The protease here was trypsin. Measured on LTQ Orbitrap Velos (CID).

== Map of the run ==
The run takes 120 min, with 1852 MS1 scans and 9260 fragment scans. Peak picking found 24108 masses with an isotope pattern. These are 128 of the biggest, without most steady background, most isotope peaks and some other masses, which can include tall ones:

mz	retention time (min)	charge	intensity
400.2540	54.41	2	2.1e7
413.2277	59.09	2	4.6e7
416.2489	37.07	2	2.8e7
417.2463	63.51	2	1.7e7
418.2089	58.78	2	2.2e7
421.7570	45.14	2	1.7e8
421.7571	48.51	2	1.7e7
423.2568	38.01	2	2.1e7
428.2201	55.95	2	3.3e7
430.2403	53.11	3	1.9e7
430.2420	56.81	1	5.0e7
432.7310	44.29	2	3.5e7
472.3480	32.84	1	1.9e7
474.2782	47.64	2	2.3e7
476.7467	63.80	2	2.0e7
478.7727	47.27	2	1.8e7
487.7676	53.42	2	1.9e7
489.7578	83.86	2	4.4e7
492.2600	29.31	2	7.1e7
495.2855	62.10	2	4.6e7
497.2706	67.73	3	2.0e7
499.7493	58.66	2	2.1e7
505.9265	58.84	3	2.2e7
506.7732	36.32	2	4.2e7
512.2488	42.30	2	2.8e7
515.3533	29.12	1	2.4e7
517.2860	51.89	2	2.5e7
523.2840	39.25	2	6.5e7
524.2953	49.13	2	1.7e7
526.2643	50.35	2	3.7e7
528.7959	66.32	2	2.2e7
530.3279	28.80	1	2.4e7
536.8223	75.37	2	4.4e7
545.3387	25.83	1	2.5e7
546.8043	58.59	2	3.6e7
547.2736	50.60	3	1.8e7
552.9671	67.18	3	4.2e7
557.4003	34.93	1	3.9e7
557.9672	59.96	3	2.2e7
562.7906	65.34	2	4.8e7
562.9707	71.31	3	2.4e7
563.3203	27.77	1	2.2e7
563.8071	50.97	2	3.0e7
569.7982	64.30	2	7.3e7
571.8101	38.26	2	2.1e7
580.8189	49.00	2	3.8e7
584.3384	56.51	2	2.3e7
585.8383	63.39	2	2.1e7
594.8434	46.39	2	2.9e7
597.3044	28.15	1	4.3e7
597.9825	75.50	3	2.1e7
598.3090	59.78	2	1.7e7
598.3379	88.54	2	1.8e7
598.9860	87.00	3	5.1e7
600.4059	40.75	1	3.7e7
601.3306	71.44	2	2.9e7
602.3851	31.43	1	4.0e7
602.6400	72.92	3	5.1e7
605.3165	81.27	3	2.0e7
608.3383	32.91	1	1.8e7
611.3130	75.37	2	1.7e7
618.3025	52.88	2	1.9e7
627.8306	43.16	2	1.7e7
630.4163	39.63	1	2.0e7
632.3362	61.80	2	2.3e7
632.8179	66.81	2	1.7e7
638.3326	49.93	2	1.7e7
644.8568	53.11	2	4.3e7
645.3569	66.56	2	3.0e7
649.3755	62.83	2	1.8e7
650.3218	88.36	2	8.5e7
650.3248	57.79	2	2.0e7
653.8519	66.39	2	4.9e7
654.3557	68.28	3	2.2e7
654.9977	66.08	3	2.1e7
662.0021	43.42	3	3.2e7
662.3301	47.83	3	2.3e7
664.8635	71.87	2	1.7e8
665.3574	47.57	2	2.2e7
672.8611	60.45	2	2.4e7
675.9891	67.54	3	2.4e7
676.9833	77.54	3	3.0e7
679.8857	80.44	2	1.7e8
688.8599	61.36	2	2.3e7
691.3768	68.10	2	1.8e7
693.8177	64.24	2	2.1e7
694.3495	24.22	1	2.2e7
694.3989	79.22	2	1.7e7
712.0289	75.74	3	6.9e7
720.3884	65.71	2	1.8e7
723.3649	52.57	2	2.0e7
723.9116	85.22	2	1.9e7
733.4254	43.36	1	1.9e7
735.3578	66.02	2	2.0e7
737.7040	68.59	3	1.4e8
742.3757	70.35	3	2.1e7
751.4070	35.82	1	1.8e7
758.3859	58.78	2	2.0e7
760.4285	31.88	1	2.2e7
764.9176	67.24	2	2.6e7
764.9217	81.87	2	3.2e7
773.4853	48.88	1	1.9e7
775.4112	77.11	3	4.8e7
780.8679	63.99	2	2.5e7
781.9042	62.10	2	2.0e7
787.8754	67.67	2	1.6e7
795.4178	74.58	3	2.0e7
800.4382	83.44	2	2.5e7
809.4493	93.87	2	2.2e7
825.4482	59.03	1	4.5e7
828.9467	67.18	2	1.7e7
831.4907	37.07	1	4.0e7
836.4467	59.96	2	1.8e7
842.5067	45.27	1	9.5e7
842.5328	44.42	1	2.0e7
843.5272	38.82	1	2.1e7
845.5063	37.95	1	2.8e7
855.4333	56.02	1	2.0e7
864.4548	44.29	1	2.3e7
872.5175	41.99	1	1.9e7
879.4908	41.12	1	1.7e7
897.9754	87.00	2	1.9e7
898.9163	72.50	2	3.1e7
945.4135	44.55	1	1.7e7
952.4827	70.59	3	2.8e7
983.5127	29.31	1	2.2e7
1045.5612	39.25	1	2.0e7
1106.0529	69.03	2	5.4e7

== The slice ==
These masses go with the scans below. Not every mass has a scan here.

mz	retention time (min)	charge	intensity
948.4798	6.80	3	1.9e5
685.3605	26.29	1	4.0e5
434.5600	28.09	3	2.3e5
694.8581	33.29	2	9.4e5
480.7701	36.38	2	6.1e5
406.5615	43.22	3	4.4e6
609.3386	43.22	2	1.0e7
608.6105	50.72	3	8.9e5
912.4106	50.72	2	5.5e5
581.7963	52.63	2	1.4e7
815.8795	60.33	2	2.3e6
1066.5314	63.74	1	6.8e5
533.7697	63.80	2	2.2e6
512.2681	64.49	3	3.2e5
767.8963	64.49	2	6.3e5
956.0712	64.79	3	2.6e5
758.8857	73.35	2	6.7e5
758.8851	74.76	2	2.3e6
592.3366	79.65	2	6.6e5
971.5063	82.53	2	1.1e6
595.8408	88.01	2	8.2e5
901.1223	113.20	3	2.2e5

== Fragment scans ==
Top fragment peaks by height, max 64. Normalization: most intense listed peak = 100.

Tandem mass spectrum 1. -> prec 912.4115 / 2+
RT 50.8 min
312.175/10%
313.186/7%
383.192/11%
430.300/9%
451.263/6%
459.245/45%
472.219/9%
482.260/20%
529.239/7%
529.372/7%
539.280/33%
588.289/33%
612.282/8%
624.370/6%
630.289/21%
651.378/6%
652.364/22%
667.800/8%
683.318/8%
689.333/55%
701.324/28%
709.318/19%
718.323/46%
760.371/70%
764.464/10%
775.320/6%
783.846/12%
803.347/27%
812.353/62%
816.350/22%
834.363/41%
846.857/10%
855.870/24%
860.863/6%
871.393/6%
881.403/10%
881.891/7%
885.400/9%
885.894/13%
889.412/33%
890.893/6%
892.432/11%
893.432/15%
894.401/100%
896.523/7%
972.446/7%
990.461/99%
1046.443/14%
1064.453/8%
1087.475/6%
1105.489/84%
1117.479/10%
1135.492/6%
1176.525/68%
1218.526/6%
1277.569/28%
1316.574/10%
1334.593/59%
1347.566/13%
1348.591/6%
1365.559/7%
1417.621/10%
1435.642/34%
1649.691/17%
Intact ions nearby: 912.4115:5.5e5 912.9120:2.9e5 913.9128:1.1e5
Peak identities: y2+ = 312.175, y3+ = 459.245, y4+ = 588.289, y5+ = 689.333, y6+ = 760.371, y7+ = 889.412, y8+ = 990.461, y9+ = 1105.489, y10+ = 1176.525, y11+ = 1277.569, y12+ = 1334.593, y12++ = 667.800, y13+ = 1435.642, y13++ = 718.323, y14++ = 783.846, y15++ = 812.353, y16++ = 855.870, b9+ = 834.363, b11+ = 1064.453, b12+ = 1135.492, b16+ = 1649.691, y7-H2O+ = 871.393, y8-H2O+ = 972.446, y9-H2O+ = 1087.475, y12-H2O+ = 1316.574, y13-H2O+ = 1417.621, y13-H2O++ = 709.318, y15-H2O++ = 803.347, y16-H2O++ = 846.857, b5-H2O+ = 472.219, b6-H2O+ = 529.239, b7-H2O+ = 630.289, b8-H2O+ = 701.324, b9-H2O+ = 816.350, b11-H2O+ = 1046.443, b12-H2O+ = 1117.479, b13-H2O+ = 1218.526, b14-H2O+ = 1347.566
Interpretation: LSGMTGTADTEATEFHR (99%)

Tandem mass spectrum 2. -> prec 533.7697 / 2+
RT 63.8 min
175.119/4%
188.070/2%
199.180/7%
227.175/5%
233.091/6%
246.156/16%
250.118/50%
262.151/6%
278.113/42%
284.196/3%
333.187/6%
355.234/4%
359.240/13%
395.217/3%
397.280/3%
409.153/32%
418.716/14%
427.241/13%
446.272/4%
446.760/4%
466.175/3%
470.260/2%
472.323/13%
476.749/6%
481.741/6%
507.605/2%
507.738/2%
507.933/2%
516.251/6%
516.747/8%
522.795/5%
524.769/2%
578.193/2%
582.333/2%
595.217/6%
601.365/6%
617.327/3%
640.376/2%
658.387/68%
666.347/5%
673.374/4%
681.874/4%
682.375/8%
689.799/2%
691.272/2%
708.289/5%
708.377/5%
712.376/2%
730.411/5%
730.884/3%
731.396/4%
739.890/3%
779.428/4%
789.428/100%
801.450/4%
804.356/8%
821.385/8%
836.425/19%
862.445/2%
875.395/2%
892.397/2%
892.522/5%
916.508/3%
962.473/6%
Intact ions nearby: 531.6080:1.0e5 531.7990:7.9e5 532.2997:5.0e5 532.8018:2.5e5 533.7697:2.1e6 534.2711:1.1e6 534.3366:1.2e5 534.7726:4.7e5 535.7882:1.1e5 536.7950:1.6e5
Peak identities: y1+ = 175.119, y2+ = 246.156, y3+ = 359.240, y4+ = 472.323, y5+ = 601.365, y6+ = 658.387, y7+ = 789.428, y7++ = 395.217, y8++ = 476.749, b2+ = 278.113, b3+ = 409.153, b4+ = 466.175, b5+ = 595.217, b7+ = 821.385, b5-NH3+ = 578.193, b6-NH3+ = 691.272, b7-NH3+ = 804.356, b8-NH3+ = 875.395, a2+ = 250.118, precursor-H2O++ = 524.769, int. IL-CO = 199.180, int. IL = 227.175
Interpretation: NYMGQ[Deamidated]ILAR (99%)

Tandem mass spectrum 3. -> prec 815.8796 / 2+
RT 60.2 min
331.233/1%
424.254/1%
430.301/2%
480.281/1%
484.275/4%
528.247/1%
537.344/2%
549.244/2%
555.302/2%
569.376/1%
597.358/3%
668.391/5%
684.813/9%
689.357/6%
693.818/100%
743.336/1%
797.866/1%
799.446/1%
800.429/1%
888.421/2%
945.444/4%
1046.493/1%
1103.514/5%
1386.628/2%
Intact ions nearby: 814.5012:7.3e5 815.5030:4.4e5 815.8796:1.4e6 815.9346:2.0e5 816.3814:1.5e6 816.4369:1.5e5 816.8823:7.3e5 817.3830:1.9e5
Peak identities: y5+ = 549.244, y8+ = 888.421, y9+ = 945.444, y10+ = 1046.493, y11+ = 1103.514, y14+ = 1386.628, y14++ = 693.818, b5+ = 528.247, b8+ = 743.336, y14-H2O++ = 684.813
Interpretation: MLPGEGTGPEICEAAR (90%)

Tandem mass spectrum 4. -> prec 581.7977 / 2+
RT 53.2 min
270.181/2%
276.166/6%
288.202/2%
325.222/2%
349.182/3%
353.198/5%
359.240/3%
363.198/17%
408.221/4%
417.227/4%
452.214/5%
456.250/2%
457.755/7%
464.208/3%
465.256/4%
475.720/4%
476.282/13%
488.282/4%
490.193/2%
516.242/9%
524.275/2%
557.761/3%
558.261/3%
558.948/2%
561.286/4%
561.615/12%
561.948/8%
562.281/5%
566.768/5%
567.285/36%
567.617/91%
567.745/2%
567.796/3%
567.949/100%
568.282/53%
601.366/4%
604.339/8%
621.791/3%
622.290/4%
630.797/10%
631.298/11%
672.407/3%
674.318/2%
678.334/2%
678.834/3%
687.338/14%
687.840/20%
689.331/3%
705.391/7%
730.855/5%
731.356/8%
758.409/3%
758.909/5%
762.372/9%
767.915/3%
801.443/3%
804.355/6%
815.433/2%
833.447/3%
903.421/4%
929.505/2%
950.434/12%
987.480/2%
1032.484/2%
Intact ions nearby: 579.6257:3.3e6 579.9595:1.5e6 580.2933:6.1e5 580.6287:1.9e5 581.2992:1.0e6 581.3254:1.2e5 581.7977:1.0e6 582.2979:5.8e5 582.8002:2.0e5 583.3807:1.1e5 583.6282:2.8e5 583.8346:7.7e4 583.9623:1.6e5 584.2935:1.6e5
Peak identities: y3+ = 349.182, y4+ = 464.208, y8+ = 762.372, y10+ = 950.434, y10++ = 475.720, b3+ = 270.181, y6-NH3+ = 631.298, y7-H2O+ = 687.338
Interpretation: VIGMGGALDSSR (65%); alternatively MTQEALEAIR selected as M+1 (15%)
More than one sequence is compatible with the scan.

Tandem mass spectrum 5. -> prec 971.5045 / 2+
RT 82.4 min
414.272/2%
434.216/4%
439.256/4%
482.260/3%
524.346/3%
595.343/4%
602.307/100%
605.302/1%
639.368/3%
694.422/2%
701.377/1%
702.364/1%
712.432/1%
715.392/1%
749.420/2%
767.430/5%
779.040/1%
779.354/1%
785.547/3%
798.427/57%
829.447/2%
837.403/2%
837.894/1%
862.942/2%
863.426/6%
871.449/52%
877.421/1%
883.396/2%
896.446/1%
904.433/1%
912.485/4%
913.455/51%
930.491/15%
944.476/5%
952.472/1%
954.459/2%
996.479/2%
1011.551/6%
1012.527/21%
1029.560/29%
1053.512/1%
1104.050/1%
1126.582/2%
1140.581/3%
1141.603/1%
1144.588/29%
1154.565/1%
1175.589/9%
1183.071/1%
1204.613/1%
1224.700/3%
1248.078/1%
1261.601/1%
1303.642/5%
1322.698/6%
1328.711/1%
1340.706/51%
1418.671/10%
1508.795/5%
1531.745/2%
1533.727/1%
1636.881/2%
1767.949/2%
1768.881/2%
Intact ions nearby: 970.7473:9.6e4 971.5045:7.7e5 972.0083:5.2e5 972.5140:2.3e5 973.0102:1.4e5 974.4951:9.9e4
Peak identities: y3+ = 434.216, y5+ = 602.307, y6+ = 701.377, y7+ = 798.427, y8+ = 913.455, y9+ = 1012.527, y10+ = 1175.589, y11+ = 1303.642, y12+ = 1418.671, y13+ = 1531.745, y15++ = 871.449, b5+ = 524.346, b6+ = 639.368, b7+ = 767.430, b8+ = 930.491, b9+ = 1029.560, b10+ = 1144.588, b12+ = 1340.706, b14+ = 1508.795, y15-NH3++ = 862.942, b7-H2O+ = 749.420, b8-H2O+ = 912.485, b9-H2O+ = 1011.551, b10-H2O+ = 1126.582, b12-H2O+ = 1322.698, int. PLLD = 439.256
Interpretation: LSPLLDQYVDPVPAQMR (99%)

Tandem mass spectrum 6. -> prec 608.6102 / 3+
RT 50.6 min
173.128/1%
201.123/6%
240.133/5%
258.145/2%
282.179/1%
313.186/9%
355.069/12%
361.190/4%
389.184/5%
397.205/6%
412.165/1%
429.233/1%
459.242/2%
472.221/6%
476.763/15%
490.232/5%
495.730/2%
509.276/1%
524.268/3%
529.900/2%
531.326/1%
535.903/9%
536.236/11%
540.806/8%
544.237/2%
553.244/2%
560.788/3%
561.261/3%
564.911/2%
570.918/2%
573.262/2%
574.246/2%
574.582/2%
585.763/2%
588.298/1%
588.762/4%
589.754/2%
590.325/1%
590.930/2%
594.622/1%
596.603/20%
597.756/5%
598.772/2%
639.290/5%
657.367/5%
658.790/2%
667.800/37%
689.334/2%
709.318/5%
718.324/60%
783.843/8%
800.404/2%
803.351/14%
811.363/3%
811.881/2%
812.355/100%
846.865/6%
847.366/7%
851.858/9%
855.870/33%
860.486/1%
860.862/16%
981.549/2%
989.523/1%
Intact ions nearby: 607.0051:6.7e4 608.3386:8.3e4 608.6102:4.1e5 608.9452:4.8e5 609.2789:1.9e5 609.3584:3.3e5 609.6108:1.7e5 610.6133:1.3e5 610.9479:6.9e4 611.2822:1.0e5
Same neutral mass as scan 1, in a different charge state and at about the same time. The peaks in common include that scan's y3+, y5+, y12++, y13++, y14++, y15++ and y16++.
Peak identities: y3+ = 459.242, y5+ = 689.334, y8++ = 495.730, y9++ = 553.244, y10++ = 588.762, y11++ = 639.290, y12++ = 667.800, y13++ = 718.324, y14++ = 783.843, y15++ = 812.355, y16++ = 855.870, y16+++ = 570.918, b2+ = 201.123, b3+ = 258.145, b4+ = 389.184, b5+ = 490.232, y9-H2O++ = 544.237, y12-H2O++ = 658.790, y13-H2O++ = 709.318, y15-H2O++ = 803.351, y16-H2O++ = 846.865, b3-H2O+ = 240.133, b5-H2O+ = 472.221, a2+ = 173.128, a4+ = 361.190, y16-H2O++ 13C = 847.366
Interpretation: LSGMTGTADTEATEFHR (99%)

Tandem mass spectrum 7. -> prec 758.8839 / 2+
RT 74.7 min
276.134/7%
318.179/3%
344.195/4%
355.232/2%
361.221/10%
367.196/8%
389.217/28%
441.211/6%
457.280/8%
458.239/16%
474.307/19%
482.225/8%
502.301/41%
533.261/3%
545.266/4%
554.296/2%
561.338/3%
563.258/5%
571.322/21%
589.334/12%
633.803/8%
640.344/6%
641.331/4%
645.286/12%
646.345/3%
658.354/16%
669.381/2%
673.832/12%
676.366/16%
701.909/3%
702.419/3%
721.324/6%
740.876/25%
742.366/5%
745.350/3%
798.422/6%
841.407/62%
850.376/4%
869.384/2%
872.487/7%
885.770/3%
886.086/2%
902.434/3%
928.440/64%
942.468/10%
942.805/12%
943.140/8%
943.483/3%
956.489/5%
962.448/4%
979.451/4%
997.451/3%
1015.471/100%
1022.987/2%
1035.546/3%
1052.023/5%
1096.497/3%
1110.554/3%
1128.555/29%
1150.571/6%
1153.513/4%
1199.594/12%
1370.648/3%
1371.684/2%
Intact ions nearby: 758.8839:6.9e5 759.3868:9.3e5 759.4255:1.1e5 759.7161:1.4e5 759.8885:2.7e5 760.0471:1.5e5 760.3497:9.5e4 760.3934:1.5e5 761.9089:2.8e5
Peak identities: y3+ = 367.196, y4+ = 482.225, y5+ = 645.286, y7+ = 841.407, y8+ = 928.440, y9+ = 1015.471, y10+ = 1128.555, y11+ = 1199.594, y12++ = 673.832, b3+ = 318.179, b4+ = 389.217, b5+ = 502.301, b6+ = 589.334, b7+ = 676.366, b9+ = 872.487, b10+ = 1035.546, b11+ = 1150.571, b13+ = 1370.648, y9-H2O+ = 997.451, y10-H2O+ = 1110.554, b6-H2O+ = 571.322, b7-H2O+ = 658.354, a4+ = 361.221, a5+ = 474.307, a6+ = 561.338, int. GFA = 276.134
Interpretation: IGFALSSPVYN[Deamidated]GYK (99%)

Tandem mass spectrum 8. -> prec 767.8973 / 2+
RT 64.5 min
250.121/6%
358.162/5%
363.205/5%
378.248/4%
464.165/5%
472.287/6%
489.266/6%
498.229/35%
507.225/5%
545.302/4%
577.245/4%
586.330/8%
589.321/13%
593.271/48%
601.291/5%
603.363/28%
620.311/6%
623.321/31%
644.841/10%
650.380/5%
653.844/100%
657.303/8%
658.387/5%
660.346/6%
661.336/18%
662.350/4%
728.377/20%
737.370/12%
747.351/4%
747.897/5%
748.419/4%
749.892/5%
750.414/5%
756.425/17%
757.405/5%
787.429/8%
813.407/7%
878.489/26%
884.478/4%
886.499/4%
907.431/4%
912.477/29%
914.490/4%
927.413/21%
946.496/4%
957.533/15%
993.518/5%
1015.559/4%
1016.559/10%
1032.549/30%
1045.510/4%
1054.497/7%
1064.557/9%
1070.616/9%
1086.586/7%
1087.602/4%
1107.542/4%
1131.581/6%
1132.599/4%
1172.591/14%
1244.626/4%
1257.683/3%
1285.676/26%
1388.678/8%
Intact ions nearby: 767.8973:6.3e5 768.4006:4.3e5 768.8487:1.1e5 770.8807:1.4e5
Peak identities: y2+ = 250.121, y3+ = 363.205, y5+ = 623.321, y7+ = 878.489, y8+ = 993.518, y9+ = 1064.557, y10++ = 589.321, y11++ = 653.844, b3+ = 358.162, b6+ = 657.303, b7+ = 813.407, b8+ = 912.477, b10+ = 1172.591, b11+ = 1285.676, b12+ = 1388.678, y11-H2O++ = 644.841, a8+ = 884.478, a11+ = 1257.683
Interpretation: IN[Deamidated]EIADRVPYICK (95%)

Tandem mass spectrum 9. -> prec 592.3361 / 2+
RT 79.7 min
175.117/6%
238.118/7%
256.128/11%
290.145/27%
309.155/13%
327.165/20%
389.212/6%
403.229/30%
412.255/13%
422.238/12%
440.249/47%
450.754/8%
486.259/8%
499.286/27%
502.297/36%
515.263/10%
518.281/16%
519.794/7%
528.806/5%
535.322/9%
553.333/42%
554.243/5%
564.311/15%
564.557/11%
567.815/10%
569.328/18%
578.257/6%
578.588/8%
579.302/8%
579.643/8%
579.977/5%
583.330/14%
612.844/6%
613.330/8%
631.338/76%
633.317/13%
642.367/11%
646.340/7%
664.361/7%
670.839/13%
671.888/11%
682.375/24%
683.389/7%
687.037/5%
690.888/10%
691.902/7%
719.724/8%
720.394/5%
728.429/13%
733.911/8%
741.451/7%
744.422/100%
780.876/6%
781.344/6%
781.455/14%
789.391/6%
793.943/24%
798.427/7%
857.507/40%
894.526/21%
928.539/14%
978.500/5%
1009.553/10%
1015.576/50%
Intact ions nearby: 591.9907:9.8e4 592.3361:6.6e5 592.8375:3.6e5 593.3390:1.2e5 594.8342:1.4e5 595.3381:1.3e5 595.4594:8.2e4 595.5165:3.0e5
Peak identities: y1+ = 175.117, y2+ = 290.145, y3+ = 403.229, y4+ = 502.297, y5+ = 631.338, y6+ = 744.422, y7+ = 857.507, y8+ = 928.539, y9+ = 1015.576, b3+ = 256.128, b4+ = 327.165, b5+ = 440.249, b6+ = 553.333, b7+ = 682.375, b9+ = 894.526, b10+ = 1009.553, y5-H2O+ = 613.330, y9-H2O++ = 499.286, b3-H2O+ = 238.118, b4-H2O+ = 309.155, b5-H2O+ = 422.238, b6-H2O+ = 535.322, b7-H2O+ = 664.361, a5+ = 412.255, precursor-H2O++ = 583.330
Interpretation: PASALLEVLDR (99%)

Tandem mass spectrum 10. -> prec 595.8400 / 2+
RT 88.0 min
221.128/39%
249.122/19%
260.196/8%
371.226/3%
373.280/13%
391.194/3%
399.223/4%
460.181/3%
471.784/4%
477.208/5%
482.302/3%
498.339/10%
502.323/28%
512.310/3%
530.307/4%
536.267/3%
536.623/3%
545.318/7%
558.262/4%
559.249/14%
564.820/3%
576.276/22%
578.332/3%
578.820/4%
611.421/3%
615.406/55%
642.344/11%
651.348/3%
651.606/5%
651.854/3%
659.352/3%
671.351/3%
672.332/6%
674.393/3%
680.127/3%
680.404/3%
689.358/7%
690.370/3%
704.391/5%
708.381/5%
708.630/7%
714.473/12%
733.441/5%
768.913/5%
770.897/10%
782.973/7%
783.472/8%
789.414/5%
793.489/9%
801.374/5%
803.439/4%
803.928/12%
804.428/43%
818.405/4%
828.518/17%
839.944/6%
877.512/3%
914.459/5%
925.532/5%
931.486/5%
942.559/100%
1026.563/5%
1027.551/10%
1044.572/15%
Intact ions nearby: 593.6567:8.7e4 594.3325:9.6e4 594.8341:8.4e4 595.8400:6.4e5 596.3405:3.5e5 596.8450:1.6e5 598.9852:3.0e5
Peak identities: y2+ = 260.196, y3+ = 373.280, y4+ = 502.323, y5+ = 615.406, y6+ = 714.473, y7+ = 828.518, y8+ = 942.559, y8++ = 471.784, y9++ = 545.318, b2+ = 249.122, b4+ = 477.208, b5+ = 576.276, b6+ = 689.358, b7+ = 818.405, b8+ = 931.486, b9+ = 1044.572, y8-NH3+ = 925.532, b4-NH3+ = 460.181, b5-H2O+ = 558.262, b5-NH3+ = 559.249, b6-H2O+ = 671.351, b6-NH3+ = 672.332, b7-NH3+ = 801.374, b8-NH3+ = 914.459, b9-H2O+ = 1026.563, b9-NH3+ = 1027.551, a2+ = 221.128
Interpretation: TFNNVLELLK (99%)

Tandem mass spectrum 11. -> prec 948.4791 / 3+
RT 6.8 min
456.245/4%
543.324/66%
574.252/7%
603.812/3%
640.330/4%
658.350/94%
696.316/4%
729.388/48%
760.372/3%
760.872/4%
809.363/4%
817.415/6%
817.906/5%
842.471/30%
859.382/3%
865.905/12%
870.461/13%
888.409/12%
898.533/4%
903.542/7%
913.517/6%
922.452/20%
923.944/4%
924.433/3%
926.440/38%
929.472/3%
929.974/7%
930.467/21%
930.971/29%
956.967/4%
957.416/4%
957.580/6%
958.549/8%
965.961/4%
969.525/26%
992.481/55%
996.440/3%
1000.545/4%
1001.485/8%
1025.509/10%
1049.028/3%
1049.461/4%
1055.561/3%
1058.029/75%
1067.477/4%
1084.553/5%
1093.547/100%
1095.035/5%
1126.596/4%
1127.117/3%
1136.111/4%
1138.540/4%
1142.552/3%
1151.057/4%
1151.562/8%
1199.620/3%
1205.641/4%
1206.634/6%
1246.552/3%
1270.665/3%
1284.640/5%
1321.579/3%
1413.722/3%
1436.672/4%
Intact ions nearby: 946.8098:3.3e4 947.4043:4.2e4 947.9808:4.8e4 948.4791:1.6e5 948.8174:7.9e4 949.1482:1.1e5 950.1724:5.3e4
Peak identities: y5+ = 543.324, y6+ = 658.350, y7+ = 729.388, y8+ = 842.471, y10+ = 1000.545, b5+ = 574.252, b9+ = 888.409, b13+ = 1246.552, y23-H2O++ = 1126.596
Interpretation: VDDMIGSGISDGVEELLLSALADPGLTR (90%)

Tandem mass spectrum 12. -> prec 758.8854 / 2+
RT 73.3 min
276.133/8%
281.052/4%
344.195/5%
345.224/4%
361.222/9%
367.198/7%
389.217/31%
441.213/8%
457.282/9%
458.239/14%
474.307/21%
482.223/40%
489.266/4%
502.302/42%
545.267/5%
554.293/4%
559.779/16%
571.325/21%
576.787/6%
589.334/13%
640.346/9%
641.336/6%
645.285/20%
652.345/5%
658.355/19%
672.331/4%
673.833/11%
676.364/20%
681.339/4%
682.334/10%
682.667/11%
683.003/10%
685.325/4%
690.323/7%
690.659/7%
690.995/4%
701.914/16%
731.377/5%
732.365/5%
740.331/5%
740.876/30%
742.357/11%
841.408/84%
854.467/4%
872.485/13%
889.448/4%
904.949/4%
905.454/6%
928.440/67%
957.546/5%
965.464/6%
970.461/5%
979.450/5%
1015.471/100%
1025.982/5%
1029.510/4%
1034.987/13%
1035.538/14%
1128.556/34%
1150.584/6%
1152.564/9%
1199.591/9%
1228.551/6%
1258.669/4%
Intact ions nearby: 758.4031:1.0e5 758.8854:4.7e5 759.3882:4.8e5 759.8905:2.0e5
The same precursor as scan 7. The peaks in common include scan 7's y4+, y5+, y7+, y8+, y9+, y10+, y11+ and y12++.
Peak identities: y3+ = 367.198, y4+ = 482.223, y5+ = 645.285, y7+ = 841.408, y8+ = 928.440, y9+ = 1015.471, y10+ = 1128.556, y11+ = 1199.591, y12++ = 673.833, b4+ = 389.217, b5+ = 502.302, b6+ = 589.334, b7+ = 676.364, b9+ = 872.485, b11+ = 1150.584, b6-H2O+ = 571.325, b7-H2O+ = 658.355, a4+ = 361.222, a5+ = 474.307, int. GFA = 276.133
Interpretation: IGFALSSPVYN[Deamidated]GYK (98%)

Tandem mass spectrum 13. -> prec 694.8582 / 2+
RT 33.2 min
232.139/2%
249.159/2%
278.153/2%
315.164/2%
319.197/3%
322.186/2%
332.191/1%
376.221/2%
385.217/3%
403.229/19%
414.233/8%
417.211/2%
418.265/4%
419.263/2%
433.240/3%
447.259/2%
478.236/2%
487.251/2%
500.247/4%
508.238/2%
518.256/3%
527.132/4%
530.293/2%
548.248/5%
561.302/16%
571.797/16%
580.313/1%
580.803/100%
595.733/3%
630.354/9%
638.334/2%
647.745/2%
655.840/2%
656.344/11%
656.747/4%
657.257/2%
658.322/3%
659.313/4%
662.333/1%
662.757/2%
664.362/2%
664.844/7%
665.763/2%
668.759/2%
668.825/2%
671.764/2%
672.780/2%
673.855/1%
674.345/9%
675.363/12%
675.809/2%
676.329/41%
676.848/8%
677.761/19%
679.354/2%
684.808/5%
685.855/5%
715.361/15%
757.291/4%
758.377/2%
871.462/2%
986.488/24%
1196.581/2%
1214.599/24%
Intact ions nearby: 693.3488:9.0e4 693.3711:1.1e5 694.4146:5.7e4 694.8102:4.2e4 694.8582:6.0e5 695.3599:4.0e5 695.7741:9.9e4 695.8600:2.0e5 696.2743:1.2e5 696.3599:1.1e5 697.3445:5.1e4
Peak identities: y3+ = 403.229, y4+ = 518.256, y10++ = 580.803, b7+ = 715.361, b8+ = 871.462, b9+ = 986.488, b11+ = 1214.599, y3-H2O+ = 385.217, y4-H2O+ = 500.247, y5-H2O+ = 656.344, y10-H2O++ = 571.797, b11-H2O+ = 1196.581, precursor-H2O++ = 685.855, int. KAD = 315.164
Interpretation: IDTAKADRDLDR (80%)

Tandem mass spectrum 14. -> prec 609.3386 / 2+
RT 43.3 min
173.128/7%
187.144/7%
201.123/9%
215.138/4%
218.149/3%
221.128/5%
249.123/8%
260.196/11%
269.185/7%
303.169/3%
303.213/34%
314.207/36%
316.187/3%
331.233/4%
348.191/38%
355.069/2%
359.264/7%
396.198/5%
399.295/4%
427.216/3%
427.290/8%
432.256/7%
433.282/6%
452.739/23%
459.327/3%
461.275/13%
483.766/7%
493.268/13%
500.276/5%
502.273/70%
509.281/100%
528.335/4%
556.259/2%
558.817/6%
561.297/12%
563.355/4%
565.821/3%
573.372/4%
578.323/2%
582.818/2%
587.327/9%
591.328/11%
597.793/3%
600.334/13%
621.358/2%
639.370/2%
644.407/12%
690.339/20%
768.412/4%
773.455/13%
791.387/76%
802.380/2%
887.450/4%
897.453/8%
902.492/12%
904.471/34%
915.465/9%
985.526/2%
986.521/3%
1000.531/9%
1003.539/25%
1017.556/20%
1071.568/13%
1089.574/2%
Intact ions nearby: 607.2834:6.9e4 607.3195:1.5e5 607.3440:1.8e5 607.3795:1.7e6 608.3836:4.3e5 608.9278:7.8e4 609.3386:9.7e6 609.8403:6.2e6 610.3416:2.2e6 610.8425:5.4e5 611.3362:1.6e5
Peak identities: y2+ = 303.213, y3+ = 432.256, y4+ = 561.297, y5+ = 690.339, y6+ = 791.387, y6++ = 396.198, y7+ = 904.471, y7++ = 452.739, y8+ = 1017.556, y8++ = 509.281, y9++ = 565.821, b2+ = 201.123, b3+ = 314.207, b4+ = 427.290, b5+ = 528.335, b8+ = 915.465, y7-NH3+ = 887.450, y8-NH3+ = 1000.531, y8-H2O++ = 500.276, b6-H2O+ = 639.370, b7-H2O+ = 768.412, b8-H2O+ = 897.453, a2+ = 173.128, a4+ = 399.295, precursor-H2O++ = 600.334, int. IT-CO = 187.144, int. IT = 215.138
Interpretation: SILITEEEKR (99%)

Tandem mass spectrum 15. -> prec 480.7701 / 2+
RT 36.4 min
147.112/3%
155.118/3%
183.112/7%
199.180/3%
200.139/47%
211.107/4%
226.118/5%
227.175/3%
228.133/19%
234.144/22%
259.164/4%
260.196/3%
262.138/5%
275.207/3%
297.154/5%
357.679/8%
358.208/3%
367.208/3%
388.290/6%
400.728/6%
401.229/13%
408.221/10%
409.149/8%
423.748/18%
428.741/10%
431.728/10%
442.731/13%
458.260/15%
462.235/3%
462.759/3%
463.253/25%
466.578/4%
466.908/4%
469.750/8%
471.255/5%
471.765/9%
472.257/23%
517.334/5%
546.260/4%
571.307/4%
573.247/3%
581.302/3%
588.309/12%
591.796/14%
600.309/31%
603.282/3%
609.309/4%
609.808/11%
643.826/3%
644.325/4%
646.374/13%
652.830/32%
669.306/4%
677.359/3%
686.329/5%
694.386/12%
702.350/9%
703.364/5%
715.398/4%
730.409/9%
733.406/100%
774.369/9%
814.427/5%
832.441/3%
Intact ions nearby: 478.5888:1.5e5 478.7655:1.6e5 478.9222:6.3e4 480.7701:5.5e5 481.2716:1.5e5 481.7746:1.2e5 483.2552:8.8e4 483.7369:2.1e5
Peak identities: y1+ = 147.112, y2+ = 275.207, y3+ = 388.290, y4+ = 517.334, y5+ = 646.374, y6+ = 733.406, y6++ = 367.208, y7++ = 423.748, b2+ = 228.133, b5+ = 573.247, b6+ = 686.329, b7+ = 814.427, y6-H2O+ = 715.398, b2-NH3+ = 211.107, b3-H2O+ = 297.154, b6-NH3+ = 669.306, a2+ = 200.139, precursor-H2O++ = 471.765, precursor-NH3++ = 472.257
Interpretation: NLSEELKK (99%)

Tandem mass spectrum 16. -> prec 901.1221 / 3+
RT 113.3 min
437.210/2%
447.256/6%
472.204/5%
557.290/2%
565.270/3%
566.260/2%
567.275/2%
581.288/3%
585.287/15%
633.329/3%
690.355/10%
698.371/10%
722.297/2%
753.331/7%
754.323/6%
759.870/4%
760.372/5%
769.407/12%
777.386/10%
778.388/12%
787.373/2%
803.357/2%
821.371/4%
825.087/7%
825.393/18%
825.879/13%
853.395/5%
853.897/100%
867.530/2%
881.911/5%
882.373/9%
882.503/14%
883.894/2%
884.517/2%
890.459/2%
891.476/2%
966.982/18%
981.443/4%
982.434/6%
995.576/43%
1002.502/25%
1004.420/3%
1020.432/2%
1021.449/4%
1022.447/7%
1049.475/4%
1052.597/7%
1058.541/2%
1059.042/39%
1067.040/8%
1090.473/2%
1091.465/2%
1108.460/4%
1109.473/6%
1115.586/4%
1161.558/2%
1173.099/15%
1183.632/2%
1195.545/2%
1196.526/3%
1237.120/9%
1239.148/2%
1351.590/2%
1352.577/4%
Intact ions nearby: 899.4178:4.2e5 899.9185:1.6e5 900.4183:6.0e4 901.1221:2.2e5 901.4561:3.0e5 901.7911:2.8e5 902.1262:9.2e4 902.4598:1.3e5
Peak identities: y10++ = 581.288, y13++ = 759.870, y14++ = 825.393, y15++ = 853.897, y17++ = 966.982, y18++ = 1002.502, y19++ = 1059.042, y20++ = 1115.586, y21++ = 1173.099, y22++ = 1237.120, y22+++ = 825.087, b4+ = 472.204, b5+ = 585.287, b6+ = 698.371, b7+ = 769.407, b9+ = 995.576, b10+ = 1052.597, b11+ = 1183.632, b5-H2O+ = 567.275, a5+ = 557.290, y13++ 13C = 760.372
Interpretation: DLQDIIAILGMDELSEDDKQ[Deamidated]IVAR (80%)

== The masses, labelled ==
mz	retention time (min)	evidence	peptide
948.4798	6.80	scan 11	VDDMIGSGISDGVEELLLSALADPGLTR
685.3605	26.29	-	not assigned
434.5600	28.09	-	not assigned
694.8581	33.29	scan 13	IDTAKADRDLDR (uncertain)
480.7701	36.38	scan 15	NLSEELKK
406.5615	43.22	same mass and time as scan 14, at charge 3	SILITEEEKR
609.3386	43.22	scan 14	SILITEEEKR
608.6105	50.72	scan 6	LSGMTGTADTEATEFHR
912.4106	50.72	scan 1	LSGMTGTADTEATEFHR
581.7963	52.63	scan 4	VIGMGGALDSSR (uncertain)
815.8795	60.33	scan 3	MLPGEGTGPEICEAAR
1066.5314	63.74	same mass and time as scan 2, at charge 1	NYMGQ[Deamidated]ILAR
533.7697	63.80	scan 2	NYMGQ[Deamidated]ILAR
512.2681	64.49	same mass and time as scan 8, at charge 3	IN[Deamidated]EIADRVPYICK
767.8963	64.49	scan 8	IN[Deamidated]EIADRVPYICK
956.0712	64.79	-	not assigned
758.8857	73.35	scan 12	IGFALSSPVYN[Deamidated]GYK
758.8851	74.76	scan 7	IGFALSSPVYN[Deamidated]GYK
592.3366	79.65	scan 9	PASALLEVLDR
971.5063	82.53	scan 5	LSPLLDQYVDPVPAQMR
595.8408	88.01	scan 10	TFNNVLELLK
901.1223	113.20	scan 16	DLQDIIAILGMDELSEDDKQ[Deamidated]IVAR (uncertain)